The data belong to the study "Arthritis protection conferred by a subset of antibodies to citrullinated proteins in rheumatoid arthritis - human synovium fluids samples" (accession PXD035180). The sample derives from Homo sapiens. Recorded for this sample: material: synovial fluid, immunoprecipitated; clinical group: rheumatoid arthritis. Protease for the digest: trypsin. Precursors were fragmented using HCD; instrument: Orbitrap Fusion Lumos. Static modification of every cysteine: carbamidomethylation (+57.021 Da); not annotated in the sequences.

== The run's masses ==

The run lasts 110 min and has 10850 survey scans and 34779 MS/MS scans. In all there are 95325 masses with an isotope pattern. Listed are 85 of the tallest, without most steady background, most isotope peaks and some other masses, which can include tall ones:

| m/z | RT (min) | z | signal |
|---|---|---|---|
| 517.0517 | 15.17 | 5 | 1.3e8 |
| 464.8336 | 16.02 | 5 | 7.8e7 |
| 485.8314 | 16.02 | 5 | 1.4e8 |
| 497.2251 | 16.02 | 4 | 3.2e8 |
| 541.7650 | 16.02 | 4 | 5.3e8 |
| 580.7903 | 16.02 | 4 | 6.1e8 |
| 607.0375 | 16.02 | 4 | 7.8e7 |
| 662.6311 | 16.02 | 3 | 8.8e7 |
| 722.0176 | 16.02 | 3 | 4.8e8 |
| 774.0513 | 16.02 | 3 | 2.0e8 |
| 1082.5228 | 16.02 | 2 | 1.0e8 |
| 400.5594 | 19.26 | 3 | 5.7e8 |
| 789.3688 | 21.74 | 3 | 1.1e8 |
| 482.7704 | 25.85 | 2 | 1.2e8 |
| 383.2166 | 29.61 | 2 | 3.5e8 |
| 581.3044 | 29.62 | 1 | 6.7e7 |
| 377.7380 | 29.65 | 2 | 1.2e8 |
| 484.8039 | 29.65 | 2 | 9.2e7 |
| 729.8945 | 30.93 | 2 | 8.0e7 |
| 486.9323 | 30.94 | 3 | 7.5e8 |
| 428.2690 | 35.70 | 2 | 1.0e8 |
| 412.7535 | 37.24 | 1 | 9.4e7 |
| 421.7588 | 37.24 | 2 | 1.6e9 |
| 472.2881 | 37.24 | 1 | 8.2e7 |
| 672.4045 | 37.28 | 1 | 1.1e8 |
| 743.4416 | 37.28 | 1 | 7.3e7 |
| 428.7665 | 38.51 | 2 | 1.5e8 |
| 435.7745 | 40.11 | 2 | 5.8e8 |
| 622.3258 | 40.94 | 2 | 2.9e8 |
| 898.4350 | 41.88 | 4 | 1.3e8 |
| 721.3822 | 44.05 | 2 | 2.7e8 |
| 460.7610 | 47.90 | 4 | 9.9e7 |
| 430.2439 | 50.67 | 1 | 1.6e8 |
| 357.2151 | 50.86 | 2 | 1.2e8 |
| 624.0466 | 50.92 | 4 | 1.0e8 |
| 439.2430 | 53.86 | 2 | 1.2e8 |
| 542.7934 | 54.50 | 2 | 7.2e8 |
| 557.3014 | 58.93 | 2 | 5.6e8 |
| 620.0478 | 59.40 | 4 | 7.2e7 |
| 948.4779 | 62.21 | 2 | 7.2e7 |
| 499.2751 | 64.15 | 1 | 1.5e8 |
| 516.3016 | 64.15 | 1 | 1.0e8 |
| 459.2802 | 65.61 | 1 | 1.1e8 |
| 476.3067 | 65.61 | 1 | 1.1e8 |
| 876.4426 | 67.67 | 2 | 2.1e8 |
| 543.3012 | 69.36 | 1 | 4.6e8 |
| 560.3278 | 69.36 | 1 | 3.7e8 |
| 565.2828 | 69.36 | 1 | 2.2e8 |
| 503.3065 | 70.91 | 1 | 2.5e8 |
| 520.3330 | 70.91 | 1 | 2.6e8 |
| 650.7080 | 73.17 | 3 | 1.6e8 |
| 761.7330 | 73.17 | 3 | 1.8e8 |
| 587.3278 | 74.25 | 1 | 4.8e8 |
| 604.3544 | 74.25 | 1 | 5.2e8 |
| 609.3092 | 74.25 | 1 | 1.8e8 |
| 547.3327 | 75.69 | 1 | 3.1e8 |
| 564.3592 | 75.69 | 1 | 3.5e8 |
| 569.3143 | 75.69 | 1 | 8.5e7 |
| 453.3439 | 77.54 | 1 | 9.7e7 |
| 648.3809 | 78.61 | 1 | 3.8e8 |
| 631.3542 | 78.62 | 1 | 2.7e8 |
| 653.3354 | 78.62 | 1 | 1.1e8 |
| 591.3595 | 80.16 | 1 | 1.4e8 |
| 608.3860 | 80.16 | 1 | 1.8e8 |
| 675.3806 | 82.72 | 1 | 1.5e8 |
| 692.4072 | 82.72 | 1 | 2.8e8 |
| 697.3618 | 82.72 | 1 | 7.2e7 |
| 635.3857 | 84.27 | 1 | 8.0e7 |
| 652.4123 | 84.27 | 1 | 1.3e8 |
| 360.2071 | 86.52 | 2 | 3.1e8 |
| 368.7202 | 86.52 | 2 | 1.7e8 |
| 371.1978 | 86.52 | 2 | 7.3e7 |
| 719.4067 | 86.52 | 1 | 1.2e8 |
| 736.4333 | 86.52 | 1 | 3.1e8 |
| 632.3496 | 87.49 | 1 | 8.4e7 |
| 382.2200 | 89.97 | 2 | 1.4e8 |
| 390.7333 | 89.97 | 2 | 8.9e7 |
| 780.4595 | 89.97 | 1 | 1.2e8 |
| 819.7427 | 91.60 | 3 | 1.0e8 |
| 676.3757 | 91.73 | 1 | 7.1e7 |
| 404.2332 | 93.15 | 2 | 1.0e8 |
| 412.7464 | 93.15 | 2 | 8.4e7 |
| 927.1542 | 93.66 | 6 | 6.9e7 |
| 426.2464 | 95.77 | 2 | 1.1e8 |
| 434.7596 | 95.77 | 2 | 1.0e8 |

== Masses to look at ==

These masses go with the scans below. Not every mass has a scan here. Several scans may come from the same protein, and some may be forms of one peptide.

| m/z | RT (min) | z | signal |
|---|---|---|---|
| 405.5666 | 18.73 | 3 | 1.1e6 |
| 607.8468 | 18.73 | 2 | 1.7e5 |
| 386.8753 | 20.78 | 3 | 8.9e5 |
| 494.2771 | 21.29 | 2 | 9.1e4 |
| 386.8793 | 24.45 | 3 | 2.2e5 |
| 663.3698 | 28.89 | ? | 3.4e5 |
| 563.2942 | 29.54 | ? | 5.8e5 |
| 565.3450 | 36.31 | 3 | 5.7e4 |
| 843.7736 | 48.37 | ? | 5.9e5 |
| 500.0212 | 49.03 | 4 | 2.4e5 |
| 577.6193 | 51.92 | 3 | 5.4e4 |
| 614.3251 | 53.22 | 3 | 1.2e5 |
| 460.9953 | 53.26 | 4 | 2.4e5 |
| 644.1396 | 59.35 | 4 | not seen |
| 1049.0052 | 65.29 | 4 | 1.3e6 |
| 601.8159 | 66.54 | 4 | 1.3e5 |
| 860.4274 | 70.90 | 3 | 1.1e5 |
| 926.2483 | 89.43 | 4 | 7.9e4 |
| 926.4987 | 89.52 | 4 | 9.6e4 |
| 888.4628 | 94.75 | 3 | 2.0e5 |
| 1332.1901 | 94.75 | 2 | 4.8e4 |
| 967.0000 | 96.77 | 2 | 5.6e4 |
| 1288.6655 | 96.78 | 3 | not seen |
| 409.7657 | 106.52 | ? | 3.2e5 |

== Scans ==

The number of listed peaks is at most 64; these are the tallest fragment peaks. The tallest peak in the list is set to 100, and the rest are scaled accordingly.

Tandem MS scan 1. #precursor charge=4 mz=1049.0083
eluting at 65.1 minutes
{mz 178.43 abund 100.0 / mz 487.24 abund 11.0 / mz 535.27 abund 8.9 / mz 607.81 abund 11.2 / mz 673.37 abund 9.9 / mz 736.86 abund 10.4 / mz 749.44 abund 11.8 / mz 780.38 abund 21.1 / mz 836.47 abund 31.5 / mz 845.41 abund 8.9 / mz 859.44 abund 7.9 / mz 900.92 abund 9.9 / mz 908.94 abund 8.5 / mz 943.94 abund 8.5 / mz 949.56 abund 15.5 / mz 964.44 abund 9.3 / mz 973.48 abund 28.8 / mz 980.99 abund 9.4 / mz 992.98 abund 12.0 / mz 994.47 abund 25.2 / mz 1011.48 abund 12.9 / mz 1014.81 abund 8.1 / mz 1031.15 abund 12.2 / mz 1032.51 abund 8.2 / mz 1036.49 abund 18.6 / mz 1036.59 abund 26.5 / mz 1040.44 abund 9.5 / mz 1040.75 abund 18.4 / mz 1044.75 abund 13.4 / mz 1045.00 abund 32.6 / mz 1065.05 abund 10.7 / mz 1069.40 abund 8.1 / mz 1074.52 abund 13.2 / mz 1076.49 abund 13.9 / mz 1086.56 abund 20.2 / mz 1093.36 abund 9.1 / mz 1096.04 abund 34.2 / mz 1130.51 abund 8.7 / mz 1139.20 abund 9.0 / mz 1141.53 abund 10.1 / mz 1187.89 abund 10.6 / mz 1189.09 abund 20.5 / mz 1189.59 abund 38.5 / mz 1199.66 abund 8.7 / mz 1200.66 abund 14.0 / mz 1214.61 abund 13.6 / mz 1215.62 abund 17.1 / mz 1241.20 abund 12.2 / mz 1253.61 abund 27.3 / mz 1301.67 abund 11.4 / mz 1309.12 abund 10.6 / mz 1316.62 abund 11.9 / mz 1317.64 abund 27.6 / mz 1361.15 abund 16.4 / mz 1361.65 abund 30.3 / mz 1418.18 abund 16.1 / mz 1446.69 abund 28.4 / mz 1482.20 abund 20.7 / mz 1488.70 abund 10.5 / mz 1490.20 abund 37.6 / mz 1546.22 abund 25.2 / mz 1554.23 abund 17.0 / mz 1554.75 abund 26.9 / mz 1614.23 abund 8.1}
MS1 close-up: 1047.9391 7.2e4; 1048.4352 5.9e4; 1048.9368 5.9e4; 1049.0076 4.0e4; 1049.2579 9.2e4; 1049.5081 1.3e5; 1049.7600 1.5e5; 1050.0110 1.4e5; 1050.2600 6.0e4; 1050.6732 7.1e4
Candidates:
1. VQW[Dioxidation]KVDNALQSGNSQESVTEQDSKDSTYSLSSTLTLSK	speculative
Fragment matches:
749.44	y7
836.47	y8
949.56	y9
1036.59	y10
1199.66	y11
859.44	y16²⁺
980.99	y18²⁺
1096.04	y20²⁺
1189.09	y22²⁺
1253.61	y23²⁺
1317.64	y24²⁺
1361.15	y25²⁺
1418.18	y26²⁺
1446.69	y27²⁺
1490.20	y28²⁺
1554.23	y29²⁺
1036.49	y29³⁺
673.37	b5
973.48	b8
487.24	b8²⁺
1086.56	b9
1214.61	b10
607.81	b10²⁺
736.86	b13²⁺
780.38	b14²⁺
908.94	b16²⁺
1309.12	y24-NH3²⁺
535.27	b9-NH3²⁺
943.94	b17-NH3²⁺
992.98	b18-H2O²⁺
1488.70	b27-H2O²⁺
1614.23	b29-NH3²⁺
1044.75	p-NH3⁴⁺
1045.00	p-NH3⁴⁺ isotope
1189.59	y22²⁺ isotope
1215.62	b10 isotope
1361.65	y25²⁺ isotope

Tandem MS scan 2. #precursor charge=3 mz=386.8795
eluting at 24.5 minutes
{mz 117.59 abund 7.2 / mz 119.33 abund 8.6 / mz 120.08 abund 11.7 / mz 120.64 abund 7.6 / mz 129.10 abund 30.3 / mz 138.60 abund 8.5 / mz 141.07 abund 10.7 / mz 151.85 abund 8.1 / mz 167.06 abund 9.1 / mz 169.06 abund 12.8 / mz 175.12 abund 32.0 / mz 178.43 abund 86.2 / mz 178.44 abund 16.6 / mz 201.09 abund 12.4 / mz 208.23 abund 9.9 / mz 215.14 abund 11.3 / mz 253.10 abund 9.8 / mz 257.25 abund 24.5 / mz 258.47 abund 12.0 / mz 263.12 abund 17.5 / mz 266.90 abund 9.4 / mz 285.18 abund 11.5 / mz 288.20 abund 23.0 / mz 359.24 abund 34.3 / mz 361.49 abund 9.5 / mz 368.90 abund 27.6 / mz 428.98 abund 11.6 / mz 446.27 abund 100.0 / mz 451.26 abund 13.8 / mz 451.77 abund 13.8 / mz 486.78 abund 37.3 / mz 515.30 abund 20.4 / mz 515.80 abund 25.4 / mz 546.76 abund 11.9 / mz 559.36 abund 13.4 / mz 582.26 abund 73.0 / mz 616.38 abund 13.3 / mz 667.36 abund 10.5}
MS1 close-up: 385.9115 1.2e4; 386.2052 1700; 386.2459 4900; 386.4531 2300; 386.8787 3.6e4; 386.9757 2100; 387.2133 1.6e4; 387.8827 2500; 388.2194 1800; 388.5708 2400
Candidates:
1. EGAERGLSAIR	firm
Fragment matches:
175.12	y1
288.20	y2
359.24	y3
446.27	y4
559.36	y5
616.38	y6
451.26	y8²⁺
486.78	y9²⁺
515.30	y10²⁺
169.06	b2-H2O
263.12	b5-H2O²⁺
582.26	b6-H2O
201.09	int. AE
451.77	y8²⁺ isotope
515.80	y10²⁺ isotope

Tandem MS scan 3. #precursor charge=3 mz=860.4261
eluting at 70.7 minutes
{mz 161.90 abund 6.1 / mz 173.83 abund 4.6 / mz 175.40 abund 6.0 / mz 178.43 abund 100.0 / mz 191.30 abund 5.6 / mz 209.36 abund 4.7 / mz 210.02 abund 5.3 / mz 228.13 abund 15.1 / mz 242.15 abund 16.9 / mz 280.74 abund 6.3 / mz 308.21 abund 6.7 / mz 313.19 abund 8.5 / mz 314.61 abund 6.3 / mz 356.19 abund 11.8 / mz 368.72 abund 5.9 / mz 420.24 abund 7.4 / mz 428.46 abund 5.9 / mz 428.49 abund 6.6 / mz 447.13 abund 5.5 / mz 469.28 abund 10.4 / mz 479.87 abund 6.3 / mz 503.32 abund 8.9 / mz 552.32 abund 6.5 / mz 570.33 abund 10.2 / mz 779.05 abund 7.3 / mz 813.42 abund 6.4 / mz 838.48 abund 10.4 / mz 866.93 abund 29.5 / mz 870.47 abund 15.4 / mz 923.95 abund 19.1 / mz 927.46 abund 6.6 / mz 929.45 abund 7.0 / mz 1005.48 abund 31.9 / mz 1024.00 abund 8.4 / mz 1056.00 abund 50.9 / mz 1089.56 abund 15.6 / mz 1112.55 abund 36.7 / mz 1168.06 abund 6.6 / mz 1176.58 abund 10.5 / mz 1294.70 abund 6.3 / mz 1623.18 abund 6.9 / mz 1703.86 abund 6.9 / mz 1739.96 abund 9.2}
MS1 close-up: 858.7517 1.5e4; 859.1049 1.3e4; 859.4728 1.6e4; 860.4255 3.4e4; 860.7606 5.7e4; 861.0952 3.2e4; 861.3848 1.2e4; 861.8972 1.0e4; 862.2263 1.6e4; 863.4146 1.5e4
Candidates:
1. [Carbamyl]-AIQLTYNPDESSKPNM[Oxidation]IDAATLK	speculative
Fragment matches:
503.32	y5
1089.56	y10
866.93	y16²⁺
923.95	y17²⁺
1005.48	y18²⁺
1056.00	y19²⁺
1112.55	y20²⁺
1176.58	y21²⁺
228.13	b2
356.19	b3
469.28	b4
570.33	b5
1024.00	y19-CH4SO²⁺
1168.06	y21-NH3²⁺
552.32	b5-H2O
927.46	b8-NH3
242.15	int. IQ
313.19	int. SKP

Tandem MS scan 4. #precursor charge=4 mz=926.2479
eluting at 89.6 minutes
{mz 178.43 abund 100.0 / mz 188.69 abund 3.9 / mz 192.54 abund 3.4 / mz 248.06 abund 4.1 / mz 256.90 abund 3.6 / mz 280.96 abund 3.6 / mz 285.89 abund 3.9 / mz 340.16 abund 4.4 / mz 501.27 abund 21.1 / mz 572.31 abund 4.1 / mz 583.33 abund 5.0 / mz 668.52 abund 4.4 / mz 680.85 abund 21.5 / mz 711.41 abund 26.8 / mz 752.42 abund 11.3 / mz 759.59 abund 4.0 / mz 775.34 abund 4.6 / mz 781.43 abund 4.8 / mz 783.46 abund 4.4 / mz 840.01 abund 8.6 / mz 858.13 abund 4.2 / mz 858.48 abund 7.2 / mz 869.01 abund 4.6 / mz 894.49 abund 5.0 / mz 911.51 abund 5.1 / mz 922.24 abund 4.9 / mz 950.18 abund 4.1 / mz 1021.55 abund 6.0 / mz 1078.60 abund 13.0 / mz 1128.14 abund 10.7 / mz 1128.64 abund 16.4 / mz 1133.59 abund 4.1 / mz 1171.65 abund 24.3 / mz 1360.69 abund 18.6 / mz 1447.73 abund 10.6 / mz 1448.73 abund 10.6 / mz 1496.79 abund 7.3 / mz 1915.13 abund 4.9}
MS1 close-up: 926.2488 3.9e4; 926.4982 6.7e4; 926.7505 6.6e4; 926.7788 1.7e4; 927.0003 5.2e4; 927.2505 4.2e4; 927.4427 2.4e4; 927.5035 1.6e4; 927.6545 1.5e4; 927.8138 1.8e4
Candidates:
1. FLRPSPNVKLEGLLLGYGSNVSPNQYFPLPAEGK	tentative
Fragment matches:
501.27	y5
711.41	y7
858.48	y8
1021.55	y9
1360.69	y12
680.85	y12²⁺
1447.73	y13
911.51	b8
1078.60	b20²⁺
1128.14	b21²⁺
752.42	b21³⁺
1171.65	b22²⁺
781.43	b22³⁺
894.49	b25³⁺
583.33	b5-H2O
340.16	int. PNQ
1128.64	b21²⁺ isotope
1448.73	y13 isotope

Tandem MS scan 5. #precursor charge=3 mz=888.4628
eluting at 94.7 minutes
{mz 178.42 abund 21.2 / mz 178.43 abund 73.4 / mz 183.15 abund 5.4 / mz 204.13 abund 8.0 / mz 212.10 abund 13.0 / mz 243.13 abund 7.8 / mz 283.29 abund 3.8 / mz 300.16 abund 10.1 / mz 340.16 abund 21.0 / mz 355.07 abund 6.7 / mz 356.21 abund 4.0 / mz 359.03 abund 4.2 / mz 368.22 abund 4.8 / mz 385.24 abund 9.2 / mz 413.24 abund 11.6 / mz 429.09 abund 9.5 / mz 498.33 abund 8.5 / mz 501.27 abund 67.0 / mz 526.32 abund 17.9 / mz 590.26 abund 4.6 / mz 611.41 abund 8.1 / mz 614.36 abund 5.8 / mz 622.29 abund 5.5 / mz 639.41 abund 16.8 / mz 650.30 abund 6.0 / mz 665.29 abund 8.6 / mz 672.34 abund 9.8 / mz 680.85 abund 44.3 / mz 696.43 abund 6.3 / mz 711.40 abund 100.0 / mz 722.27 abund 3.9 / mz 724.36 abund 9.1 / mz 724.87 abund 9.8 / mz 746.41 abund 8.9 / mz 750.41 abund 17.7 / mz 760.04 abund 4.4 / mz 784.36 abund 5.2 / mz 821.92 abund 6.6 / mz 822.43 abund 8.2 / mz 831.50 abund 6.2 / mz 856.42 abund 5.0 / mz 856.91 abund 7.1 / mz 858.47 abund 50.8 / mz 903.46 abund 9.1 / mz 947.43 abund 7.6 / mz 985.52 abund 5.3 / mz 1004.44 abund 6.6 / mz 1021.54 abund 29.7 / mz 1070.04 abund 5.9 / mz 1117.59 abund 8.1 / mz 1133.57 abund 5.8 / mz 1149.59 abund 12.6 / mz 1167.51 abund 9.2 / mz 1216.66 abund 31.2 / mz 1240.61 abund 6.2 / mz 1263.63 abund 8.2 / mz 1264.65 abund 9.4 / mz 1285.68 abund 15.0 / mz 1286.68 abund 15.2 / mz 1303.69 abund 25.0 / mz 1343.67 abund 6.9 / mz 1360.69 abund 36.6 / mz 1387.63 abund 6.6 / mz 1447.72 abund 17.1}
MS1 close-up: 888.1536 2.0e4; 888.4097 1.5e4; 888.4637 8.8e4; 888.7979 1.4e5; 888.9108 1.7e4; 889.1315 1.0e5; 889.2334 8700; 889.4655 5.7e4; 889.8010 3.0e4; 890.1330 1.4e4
Candidates:
1. LEGLLLGYGSNVSPNQYFPLPAEGK	firm
Fragment matches:
204.13	y2
501.27	y5
614.36	y6
711.40	y7
356.21	y7²⁺
858.47	y8
1021.54	y9
1149.59	y10
1263.63	y11
1360.69	y12
680.85	y12²⁺
1447.72	y13
724.36	y13²⁺
243.13	b2
300.16	b3
413.24	b4
526.32	b5
639.41	b6
696.43	b7
1117.59	b11
1216.66	b12
1303.69	b13
1343.67	y12-NH3
672.34	y12-NH3²⁺
821.92	y15-H2O²⁺
1285.68	b13-H2O
1286.68	b13-NH3
385.24	a4
498.33	a5
611.41	a6
212.10	int. PN
340.16	int. PNQ
650.30	int. PNQYF
724.87	y13²⁺ isotope
822.43	y15-H2O²⁺ isotope

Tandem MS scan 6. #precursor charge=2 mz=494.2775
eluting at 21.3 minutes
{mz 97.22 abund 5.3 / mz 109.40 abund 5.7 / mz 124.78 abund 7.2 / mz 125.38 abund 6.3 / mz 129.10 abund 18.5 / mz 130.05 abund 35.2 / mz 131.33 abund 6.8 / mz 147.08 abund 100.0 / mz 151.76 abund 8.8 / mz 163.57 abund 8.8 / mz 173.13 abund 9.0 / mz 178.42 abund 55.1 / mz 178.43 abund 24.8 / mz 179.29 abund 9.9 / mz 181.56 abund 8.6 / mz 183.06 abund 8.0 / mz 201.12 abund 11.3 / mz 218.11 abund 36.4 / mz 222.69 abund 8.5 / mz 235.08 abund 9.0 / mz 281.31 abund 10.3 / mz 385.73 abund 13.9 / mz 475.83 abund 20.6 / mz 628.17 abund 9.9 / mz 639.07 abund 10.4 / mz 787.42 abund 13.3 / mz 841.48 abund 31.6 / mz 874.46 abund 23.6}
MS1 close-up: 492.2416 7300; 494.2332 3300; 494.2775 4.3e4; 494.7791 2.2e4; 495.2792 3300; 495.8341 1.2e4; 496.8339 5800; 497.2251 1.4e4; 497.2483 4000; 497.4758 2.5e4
Candidates:
1. LSKELQAAQ	firm
Fragment matches:
147.08	y1
218.11	y2
787.42	y7
874.46	y8
201.12	b2
385.73	b7²⁺
841.48	b8
130.05	y1-NH3
173.13	a2

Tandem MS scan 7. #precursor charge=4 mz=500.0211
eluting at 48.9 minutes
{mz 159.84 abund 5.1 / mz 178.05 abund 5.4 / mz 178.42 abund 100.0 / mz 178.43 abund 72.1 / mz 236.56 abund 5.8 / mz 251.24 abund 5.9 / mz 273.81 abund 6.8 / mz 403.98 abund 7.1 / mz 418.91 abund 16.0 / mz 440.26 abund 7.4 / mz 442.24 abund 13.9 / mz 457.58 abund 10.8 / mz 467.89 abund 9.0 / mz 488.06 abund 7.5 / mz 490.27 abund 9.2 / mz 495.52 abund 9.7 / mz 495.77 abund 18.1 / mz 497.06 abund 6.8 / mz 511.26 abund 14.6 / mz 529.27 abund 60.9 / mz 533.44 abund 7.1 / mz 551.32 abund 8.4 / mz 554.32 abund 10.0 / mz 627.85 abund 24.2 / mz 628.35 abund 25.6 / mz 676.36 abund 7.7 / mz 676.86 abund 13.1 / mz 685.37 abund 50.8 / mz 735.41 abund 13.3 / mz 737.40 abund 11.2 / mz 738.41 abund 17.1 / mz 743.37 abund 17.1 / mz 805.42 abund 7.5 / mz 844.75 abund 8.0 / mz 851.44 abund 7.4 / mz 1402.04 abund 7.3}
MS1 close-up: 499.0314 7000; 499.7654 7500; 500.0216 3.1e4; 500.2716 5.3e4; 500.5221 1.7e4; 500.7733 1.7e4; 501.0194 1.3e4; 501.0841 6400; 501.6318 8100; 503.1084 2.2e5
Candidates:
1. RLDGSVDFKKNWIQYK	firm
Fragment matches:
551.32	y4
737.40	y5
851.44	y6
490.27	y7²⁺
554.32	y8²⁺
627.85	y9²⁺
418.91	y9³⁺
685.37	y10²⁺
442.24	b4
529.27	b5
743.37	b7
676.36	y10-H2O²⁺
676.86	y10-NH3²⁺
511.26	b5-H2O
495.52	p-H2O⁴⁺
495.77	p-NH3⁴⁺
628.35	y9²⁺ isotope

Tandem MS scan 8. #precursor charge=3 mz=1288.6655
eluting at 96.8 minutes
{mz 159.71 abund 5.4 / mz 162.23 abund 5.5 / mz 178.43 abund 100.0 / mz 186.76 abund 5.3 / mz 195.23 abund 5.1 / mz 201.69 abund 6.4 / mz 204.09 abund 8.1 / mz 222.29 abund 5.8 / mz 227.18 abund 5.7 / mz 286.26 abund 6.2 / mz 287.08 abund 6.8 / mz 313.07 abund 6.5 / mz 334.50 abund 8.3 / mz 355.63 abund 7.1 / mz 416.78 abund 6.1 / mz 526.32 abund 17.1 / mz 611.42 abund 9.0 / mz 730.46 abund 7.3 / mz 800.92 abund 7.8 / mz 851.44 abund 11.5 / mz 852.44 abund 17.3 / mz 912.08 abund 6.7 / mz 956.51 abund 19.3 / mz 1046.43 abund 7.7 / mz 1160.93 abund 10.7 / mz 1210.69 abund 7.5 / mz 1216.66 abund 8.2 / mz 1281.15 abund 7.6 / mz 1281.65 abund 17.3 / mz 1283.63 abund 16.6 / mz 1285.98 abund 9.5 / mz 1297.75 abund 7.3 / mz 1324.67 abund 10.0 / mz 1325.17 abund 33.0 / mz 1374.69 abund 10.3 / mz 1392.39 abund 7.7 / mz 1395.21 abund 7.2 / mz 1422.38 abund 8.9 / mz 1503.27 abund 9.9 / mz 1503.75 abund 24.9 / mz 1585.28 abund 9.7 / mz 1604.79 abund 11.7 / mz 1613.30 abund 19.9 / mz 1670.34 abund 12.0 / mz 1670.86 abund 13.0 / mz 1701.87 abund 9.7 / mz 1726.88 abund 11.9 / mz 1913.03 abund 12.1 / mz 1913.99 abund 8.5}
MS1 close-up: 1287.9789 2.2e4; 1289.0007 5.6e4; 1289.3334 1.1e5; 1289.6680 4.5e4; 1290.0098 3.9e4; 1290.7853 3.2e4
Compared with scan 5, the neutral mass is about 1200.61 Da heavier. Shared peaks include scan 5's b5 and b12. Shifted by that mass, divided by the ion's charge: scan 5's y5 to 1701.87 (y16 here), y7²⁺ to 956.51 (y18²⁺ here), y12²⁺ to 1281.15 (y23²⁺ here), y13²⁺ to 1324.67 (y24²⁺ here).
Candidates:
1. LEGLLLGYGSNVSPNQYFPLPAEGKFTEAIVDAEPK	tentative
Fragment matches:
1701.87	y16
851.44	y16²⁺
956.51	y18²⁺
1281.15	y23²⁺
1324.67	y24²⁺
1503.27	y28²⁺
1613.30	y30²⁺
526.32	b5
1216.66	b12
1281.65	y23²⁺ isotope

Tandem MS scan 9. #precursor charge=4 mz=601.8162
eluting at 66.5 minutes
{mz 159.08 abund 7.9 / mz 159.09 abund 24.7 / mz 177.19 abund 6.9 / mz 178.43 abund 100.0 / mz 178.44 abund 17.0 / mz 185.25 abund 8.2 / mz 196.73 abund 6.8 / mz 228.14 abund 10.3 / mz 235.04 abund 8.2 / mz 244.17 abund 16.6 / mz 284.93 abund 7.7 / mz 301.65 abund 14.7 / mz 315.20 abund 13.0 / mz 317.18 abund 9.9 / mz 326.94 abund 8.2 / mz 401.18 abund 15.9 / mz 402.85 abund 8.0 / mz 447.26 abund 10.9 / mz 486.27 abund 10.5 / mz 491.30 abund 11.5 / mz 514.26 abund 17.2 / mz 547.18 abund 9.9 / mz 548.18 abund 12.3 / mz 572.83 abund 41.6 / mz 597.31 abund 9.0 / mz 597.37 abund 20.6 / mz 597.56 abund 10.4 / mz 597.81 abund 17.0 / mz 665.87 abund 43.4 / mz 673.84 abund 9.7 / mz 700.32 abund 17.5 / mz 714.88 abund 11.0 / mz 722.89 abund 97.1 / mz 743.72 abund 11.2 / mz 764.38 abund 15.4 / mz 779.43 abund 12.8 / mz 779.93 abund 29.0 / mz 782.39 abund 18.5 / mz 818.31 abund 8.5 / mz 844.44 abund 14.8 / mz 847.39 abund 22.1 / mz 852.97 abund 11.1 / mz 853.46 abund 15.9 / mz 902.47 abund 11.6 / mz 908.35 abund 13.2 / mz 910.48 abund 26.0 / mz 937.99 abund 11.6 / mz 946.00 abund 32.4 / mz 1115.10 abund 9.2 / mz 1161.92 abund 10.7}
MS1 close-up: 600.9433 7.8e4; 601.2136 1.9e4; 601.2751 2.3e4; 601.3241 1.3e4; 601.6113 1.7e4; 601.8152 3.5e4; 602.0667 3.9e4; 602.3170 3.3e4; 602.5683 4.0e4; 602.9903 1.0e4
Candidates:
1. ASQSIN[Deamidated]TWLAWYQQKPGKAPK with an M+1 precursor	fair
2. ASQ[Deamidated]SINTWLAWYQQKPGKAPK with an M+1 precursor	speculative
Fragment matches, assuming the first:
244.17	y2
315.20	y3
597.37	y6
491.30	y9²⁺
572.83	y10²⁺
665.87	y11²⁺
159.08	b2
597.31	p-NH3⁴⁺
159.09	imm W
597.56	p-NH3⁴⁺ isotope
597.81	p-NH3⁴⁺ 2nd isotope

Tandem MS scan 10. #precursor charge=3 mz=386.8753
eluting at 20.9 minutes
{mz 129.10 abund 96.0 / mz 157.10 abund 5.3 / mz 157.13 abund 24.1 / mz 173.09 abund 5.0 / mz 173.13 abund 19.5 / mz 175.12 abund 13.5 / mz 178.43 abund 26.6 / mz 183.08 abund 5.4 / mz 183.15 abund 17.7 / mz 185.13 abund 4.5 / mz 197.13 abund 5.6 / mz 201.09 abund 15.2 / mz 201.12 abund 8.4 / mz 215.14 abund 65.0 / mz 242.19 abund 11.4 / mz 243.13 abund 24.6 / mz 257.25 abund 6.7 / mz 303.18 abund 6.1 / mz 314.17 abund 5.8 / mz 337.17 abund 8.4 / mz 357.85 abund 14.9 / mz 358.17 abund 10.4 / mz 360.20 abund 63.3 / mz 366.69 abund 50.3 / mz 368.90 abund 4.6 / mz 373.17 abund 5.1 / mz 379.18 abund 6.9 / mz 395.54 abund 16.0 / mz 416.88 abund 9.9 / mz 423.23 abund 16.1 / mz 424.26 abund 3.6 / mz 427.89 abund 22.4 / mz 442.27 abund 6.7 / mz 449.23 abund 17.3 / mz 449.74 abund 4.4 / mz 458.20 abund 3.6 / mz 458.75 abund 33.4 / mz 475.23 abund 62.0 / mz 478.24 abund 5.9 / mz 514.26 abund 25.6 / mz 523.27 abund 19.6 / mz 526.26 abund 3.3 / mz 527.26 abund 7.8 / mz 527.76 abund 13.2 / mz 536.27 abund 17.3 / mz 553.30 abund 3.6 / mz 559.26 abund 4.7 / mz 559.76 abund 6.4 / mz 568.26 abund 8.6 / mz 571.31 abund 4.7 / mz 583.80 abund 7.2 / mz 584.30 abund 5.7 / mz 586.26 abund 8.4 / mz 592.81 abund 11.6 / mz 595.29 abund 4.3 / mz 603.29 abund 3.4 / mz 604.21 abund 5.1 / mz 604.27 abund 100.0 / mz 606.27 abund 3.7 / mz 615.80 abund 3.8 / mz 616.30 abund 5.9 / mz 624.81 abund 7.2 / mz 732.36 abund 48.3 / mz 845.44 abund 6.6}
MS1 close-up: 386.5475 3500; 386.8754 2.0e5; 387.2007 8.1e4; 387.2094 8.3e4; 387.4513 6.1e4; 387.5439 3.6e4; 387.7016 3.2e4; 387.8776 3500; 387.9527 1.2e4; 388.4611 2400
Candidates:
1. LEALK[Acetyl]RDGQS	tentative
Fragment matches:
732.36	y6
366.69	y6²⁺
845.44	y7
423.23	y7²⁺
458.75	y8²⁺
523.27	y9²⁺
243.13	b2
314.17	b3
358.17	y6-NH3²⁺
449.74	y8-H2O²⁺
514.26	y9-H2O²⁺
215.14	a2

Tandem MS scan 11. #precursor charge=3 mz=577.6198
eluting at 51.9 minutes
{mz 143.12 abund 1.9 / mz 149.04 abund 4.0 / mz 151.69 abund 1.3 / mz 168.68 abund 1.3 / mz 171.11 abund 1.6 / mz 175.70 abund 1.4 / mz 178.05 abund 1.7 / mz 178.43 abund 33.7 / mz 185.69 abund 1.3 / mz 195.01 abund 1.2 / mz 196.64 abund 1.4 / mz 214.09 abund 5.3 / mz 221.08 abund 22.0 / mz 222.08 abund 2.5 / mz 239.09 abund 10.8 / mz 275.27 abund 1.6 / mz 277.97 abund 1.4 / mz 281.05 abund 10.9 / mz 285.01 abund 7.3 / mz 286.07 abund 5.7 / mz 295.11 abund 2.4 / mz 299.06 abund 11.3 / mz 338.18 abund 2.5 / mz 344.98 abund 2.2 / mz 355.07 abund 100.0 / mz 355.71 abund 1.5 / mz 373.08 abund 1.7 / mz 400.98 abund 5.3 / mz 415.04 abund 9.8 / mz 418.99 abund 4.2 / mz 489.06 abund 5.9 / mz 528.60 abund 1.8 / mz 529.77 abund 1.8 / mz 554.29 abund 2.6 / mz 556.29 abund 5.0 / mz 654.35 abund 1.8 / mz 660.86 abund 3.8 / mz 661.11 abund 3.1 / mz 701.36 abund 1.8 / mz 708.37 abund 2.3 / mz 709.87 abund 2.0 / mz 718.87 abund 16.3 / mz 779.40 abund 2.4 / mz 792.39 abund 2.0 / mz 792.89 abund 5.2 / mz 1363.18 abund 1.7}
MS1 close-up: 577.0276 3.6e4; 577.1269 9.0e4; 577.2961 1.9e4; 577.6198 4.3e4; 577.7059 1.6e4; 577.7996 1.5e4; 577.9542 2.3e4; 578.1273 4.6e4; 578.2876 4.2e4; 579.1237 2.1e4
Candidates:
1. FM[Oxidation]ETVAEKALQEYR	good
Fragment matches:
338.18	y2
708.37	y5
779.40	y6
554.29	y9²⁺
654.35	y11²⁺
718.87	y12²⁺
792.39	y13²⁺
528.60	y13³⁺
295.11	b2
709.87	y12-H2O²⁺
556.29	p-CH4SO³⁺

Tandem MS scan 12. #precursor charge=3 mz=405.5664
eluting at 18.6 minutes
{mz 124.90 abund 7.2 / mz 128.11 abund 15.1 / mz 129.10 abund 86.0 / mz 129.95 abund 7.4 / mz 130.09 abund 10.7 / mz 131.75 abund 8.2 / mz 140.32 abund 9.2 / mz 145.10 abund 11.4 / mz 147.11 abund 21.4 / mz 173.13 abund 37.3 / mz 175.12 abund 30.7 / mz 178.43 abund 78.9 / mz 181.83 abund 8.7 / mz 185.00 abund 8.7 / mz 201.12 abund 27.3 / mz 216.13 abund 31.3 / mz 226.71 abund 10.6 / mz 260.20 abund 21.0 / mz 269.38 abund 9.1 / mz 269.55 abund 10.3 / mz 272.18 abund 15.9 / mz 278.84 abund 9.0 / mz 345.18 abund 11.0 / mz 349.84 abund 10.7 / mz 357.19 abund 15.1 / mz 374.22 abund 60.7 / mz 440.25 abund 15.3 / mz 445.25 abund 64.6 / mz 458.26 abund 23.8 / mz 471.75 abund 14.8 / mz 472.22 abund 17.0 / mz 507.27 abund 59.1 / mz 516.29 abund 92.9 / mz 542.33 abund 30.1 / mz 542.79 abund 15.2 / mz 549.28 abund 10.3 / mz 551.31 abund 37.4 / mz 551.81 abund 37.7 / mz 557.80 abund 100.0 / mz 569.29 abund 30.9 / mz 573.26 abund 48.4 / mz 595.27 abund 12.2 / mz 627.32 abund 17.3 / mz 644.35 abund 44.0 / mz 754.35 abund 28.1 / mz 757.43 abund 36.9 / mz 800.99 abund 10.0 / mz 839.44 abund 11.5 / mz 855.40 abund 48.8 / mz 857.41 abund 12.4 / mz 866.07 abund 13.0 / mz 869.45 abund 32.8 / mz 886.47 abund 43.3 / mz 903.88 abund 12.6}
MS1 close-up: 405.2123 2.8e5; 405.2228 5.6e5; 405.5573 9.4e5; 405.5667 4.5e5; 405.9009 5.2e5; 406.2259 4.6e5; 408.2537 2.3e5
Compared with scan 6, this peptide measures about 227.14 Da heavier. Recurring here: that scan's b2. Shifted by that mass: scan 6's y1 to 374.22 (y3 here), y2 to 445.25 (y4 here).
Candidates:
1. LSKELQAAQAR	firm
Fragment matches:
175.12	y1
374.22	y3
445.25	y4
516.29	y5
644.35	y6
757.43	y7
886.47	y8
551.31	y10²⁺
201.12	b2
458.26	b4
357.19	y3-NH3
627.32	y6-NH3
869.45	y8-NH3
542.79	y10-NH3²⁺
440.25	b4-H2O
173.13	a2
345.18	int. SKE
551.81	y10²⁺ isotope

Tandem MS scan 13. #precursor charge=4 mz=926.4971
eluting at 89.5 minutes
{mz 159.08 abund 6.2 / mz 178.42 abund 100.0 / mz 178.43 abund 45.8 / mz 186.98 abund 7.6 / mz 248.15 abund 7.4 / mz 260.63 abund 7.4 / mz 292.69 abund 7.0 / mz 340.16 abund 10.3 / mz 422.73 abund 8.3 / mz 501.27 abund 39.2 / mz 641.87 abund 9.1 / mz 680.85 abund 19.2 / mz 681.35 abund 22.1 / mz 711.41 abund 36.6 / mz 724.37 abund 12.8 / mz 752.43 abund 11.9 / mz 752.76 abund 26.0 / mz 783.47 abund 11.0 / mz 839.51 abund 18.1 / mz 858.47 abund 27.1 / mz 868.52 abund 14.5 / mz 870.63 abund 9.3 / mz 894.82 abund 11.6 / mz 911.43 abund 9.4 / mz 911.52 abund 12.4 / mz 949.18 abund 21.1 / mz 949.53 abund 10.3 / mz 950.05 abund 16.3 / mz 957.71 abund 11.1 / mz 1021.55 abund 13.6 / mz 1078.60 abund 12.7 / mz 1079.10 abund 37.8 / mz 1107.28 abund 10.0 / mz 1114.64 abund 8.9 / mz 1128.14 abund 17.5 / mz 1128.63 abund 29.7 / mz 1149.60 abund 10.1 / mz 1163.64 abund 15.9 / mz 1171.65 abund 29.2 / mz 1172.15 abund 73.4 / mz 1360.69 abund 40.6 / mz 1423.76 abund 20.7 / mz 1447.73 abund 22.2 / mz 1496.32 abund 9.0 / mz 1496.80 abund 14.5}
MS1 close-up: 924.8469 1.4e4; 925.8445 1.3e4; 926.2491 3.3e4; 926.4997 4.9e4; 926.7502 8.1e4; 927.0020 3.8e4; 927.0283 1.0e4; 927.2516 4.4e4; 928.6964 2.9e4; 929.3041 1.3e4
Candidates: not identified

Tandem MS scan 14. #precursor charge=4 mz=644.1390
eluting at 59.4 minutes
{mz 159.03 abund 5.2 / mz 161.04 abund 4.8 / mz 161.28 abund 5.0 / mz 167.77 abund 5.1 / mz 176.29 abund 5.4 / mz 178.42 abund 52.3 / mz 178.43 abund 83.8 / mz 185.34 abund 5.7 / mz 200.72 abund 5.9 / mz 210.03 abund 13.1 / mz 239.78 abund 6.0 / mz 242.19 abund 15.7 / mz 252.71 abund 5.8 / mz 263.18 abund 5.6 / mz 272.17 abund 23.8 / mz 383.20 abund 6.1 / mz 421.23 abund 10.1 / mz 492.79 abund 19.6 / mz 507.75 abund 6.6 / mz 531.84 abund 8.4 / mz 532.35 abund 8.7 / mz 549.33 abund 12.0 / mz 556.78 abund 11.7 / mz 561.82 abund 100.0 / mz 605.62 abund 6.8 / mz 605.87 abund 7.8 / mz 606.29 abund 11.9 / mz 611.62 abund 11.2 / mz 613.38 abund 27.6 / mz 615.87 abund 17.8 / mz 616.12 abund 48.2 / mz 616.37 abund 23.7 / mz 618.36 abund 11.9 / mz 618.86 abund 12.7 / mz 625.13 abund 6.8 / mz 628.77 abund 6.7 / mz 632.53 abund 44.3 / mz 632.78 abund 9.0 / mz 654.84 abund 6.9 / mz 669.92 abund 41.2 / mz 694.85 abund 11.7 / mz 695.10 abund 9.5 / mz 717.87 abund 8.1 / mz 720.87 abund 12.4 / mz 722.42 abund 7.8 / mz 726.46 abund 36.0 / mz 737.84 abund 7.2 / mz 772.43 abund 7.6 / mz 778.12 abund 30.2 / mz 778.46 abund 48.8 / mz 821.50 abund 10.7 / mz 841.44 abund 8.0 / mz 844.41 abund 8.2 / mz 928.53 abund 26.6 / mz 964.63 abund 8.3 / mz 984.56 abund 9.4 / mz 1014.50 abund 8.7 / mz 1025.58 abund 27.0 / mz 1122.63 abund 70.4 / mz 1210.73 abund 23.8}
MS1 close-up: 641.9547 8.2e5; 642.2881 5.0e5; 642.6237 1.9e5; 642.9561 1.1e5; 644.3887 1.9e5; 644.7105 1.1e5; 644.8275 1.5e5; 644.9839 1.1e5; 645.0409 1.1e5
Candidates:
1. IKGLVRAPQVYILPPPAEQLSRK	good
Fragment matches:
928.53	y8
1025.58	y9
1122.63	y10
561.82	y10²⁺
618.36	y11²⁺
778.12	y21³⁺
615.87	y22⁴⁺
242.19	b2
531.84	b10²⁺
613.38	b11²⁺
669.92	b12²⁺
726.46	b13²⁺
532.35	b10²⁺ isotope
616.12	y22⁴⁺ isotope
616.37	y22⁴⁺ 2nd isotope
618.86	y11²⁺ isotope
778.46	y21³⁺ isotope

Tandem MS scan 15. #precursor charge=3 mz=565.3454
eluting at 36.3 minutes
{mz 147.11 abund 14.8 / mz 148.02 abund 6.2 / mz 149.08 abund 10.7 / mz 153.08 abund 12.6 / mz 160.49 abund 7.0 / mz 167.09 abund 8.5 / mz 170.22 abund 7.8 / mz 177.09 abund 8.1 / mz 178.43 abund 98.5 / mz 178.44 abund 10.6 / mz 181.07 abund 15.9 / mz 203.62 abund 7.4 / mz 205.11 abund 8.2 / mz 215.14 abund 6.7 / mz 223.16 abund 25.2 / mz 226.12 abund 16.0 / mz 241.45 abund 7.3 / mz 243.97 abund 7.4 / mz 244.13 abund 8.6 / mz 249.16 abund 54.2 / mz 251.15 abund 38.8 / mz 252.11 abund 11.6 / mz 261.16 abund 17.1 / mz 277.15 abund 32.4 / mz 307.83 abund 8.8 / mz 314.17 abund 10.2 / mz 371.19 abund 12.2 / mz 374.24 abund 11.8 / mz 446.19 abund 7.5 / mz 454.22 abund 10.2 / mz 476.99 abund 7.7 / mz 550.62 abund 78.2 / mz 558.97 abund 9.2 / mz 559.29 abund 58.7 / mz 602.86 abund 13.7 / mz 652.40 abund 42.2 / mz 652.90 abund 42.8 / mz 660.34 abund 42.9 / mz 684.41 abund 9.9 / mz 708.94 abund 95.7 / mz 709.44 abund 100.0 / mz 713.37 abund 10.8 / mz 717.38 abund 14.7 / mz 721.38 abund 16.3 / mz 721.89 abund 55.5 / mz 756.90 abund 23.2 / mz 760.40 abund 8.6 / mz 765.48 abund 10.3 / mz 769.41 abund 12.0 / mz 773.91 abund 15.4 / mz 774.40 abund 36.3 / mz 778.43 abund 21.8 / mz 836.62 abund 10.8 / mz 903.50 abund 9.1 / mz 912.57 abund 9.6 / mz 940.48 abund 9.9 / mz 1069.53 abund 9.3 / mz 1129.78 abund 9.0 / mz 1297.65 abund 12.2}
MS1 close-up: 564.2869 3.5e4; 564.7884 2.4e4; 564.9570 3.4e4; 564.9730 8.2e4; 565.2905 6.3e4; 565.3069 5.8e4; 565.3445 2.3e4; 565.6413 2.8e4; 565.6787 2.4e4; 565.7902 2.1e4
Candidates:
1. YLIVVRPAPPPSQKK with an M+1 precursor	firm
Fragment matches:
147.11	y1
684.41	y6
602.86	y11²⁺
652.40	y12²⁺
708.94	y13²⁺
765.48	y14²⁺
277.15	b2
912.57	b8
249.16	a2
652.90	y12²⁺ isotope
709.44	y13²⁺ isotope

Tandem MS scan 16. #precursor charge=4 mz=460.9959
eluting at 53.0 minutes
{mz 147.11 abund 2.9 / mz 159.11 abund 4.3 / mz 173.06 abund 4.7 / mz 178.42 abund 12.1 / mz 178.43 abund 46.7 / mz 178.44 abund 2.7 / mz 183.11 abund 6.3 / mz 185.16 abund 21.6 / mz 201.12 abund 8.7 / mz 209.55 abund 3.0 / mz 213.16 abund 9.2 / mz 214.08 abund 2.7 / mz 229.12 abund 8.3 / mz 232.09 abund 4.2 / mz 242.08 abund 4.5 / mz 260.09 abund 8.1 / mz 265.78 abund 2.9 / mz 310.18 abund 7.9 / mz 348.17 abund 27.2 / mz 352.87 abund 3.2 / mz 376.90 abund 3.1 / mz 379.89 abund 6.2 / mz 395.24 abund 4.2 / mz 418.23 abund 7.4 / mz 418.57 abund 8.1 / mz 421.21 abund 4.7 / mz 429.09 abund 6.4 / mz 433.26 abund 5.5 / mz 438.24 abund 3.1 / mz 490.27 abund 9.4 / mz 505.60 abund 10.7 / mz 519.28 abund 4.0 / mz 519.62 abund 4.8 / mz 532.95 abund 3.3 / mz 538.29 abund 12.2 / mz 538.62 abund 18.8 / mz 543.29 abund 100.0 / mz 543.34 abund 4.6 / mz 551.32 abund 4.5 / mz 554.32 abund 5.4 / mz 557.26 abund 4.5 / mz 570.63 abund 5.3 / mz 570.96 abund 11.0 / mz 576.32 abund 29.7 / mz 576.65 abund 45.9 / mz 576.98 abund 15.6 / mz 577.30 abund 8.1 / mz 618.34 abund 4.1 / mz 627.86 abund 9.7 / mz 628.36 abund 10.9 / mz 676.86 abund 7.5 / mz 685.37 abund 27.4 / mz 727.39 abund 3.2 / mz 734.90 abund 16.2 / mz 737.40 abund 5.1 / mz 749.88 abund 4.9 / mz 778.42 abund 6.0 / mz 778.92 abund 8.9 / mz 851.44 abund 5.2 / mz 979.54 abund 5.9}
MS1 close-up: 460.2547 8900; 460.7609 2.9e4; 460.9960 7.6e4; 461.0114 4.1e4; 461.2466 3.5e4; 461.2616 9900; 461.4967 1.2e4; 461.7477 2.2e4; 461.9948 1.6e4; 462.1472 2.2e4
Compared with scan 7, the neutral mass is about 156.10 Da lighter. The peaks in common include that scan's y4, y5, y6, y7²⁺, y8²⁺, y9²⁺ and y10²⁺.
Candidates:
1. LDGSVDFKKNWIQYK	firm
Fragment matches:
147.11	y1
310.18	y2
438.24	y3
551.32	y4
737.40	y5
851.44	y6
979.54	y7
490.27	y7²⁺
554.32	y8²⁺
627.86	y9²⁺
685.37	y10²⁺
734.90	y11²⁺
778.42	y12²⁺
519.28	y12³⁺
538.29	y13³⁺
229.12	b2
421.21	y3-NH3
676.86	y10-NH3²⁺
201.12	a2
242.08	int. DGS-H2O
260.09	int. DGS
519.62	y12³⁺ isotope
538.62	y13³⁺ isotope
628.36	y9²⁺ isotope
778.92	y12²⁺ isotope

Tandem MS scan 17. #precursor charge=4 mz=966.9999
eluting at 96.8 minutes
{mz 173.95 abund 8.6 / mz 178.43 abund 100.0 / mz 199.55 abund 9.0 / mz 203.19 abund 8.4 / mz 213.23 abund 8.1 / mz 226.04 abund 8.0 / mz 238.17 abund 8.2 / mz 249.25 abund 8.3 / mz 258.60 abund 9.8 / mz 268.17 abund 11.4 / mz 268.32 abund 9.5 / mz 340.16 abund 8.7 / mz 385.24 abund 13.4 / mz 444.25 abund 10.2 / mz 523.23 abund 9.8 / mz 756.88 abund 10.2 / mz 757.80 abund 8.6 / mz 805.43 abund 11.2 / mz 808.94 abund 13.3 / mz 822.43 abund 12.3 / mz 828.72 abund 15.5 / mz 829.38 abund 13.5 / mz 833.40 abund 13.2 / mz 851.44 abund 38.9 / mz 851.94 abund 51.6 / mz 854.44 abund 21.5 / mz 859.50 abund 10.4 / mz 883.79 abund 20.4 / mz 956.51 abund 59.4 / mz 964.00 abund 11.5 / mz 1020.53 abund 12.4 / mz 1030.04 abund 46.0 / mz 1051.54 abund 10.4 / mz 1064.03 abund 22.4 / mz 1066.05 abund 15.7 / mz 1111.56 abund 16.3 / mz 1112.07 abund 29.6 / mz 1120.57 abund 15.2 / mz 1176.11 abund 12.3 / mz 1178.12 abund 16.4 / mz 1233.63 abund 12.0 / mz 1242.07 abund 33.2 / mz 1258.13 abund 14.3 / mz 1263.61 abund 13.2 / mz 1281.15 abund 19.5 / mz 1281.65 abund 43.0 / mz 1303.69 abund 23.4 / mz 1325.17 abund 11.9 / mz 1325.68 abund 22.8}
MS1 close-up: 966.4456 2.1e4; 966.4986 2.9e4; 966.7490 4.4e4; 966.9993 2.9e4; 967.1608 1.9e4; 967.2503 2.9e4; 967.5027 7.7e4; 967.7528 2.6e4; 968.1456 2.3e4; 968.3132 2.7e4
Candidates:
1. LEGLLLGYGSNVSPNQYFPLPAEGKFTEAIVDAEPK with an M+1 precursor	tentative
Fragment matches:
444.25	y4
851.44	y16²⁺
956.51	y18²⁺
1030.04	y19²⁺
1281.15	y23²⁺
854.44	y23³⁺
859.50	b8
1303.69	b13
340.16	int. PNQ
851.94	y16²⁺ isotope
1281.65	y23²⁺ isotope

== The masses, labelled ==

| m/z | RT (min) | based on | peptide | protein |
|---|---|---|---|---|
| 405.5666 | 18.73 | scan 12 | LSKELQAAQAR | APOE |
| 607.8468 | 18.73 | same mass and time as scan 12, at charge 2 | LSKELQAAQAR | APOE |
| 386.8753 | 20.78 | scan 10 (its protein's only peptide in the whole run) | LEALK[Acetyl]RDGQS (only a guess) | GSKIP, if the peptide is right (rests on one peptide) |
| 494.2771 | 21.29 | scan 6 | LSKELQAAQ | APOE |
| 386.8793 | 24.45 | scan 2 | EGAERGLSAIR | APOE |
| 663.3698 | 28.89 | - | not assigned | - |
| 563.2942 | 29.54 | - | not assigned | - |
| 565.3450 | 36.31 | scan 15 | YLIVVRPAPPPSQKK with an M+1 precursor | ABI3BP |
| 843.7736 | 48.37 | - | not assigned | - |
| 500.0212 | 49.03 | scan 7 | RLDGSVDFKKNWIQYK | FGG |
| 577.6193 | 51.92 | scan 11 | FM[Oxidation]ETVAEKALQEYR | CLU |
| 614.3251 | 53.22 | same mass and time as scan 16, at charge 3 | LDGSVDFKKNWIQYK | FGG |
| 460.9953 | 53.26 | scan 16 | LDGSVDFKKNWIQYK | FGG |
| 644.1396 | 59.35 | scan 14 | IKGLVRAPQVYILPPPAEQLSRK | - |
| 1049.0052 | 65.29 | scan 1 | VQW[Dioxidation]KVDNALQSGNSQESVTEQDSKDSTYSLSSTLTLSK (only a guess) | Immunoglobulin kappa light chain (P0DOX7) (or a close relative), if the peptide is right |
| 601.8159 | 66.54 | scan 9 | ASQSIN[Deamidated]TWLAWYQQKPGKAPK with an M+1 precursor (uncertain) | Immunoglobulin kappa light chain (P0DOX7) |
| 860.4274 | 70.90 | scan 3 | [Carbamyl]-AIQLTYNPDESSKPNM[Oxidation]IDAATLK (only a guess) | FGG, if the peptide is right |
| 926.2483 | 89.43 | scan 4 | FLRPSPNVKLEGLLLGYGSNVSPNQYFPLPAEGK (uncertain) | ABI3BP, if the peptide is right |
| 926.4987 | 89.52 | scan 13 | not assigned | - |
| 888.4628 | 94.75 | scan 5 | LEGLLLGYGSNVSPNQYFPLPAEGK | ABI3BP |
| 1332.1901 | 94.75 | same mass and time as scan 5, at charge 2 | LEGLLLGYGSNVSPNQYFPLPAEGK | ABI3BP |
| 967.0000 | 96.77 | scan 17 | LEGLLLGYGSNVSPNQYFPLPAEGKFTEAIVDAEPK with an M+1 precursor (uncertain) | ABI3BP, if the peptide is right |
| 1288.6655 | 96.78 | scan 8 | LEGLLLGYGSNVSPNQYFPLPAEGKFTEAIVDAEPK (uncertain) | ABI3BP, if the peptide is right |
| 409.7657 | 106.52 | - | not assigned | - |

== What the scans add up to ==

- Scans 2, 6 and 12: 3 peptides of Apolipoprotein E (APOE, P02649). These scans cover residues 111-121 and 186-196 of its 317 residues.
- Scans 5 and 15: 2 peptides of Target of Nesh-SH3 (ABI3BP, Q7Z7G0). These scans cover residues 56-80 and 92-106 of its 1068 residues. Scans 4, 8 and 17 may belong here too.
- Scans 7 and 16: 2 peptides of Fibrinogen gamma chain (FGG, P02679). These scans cover residues 223-238 of its 453 residues. Scan 3 may belong here too.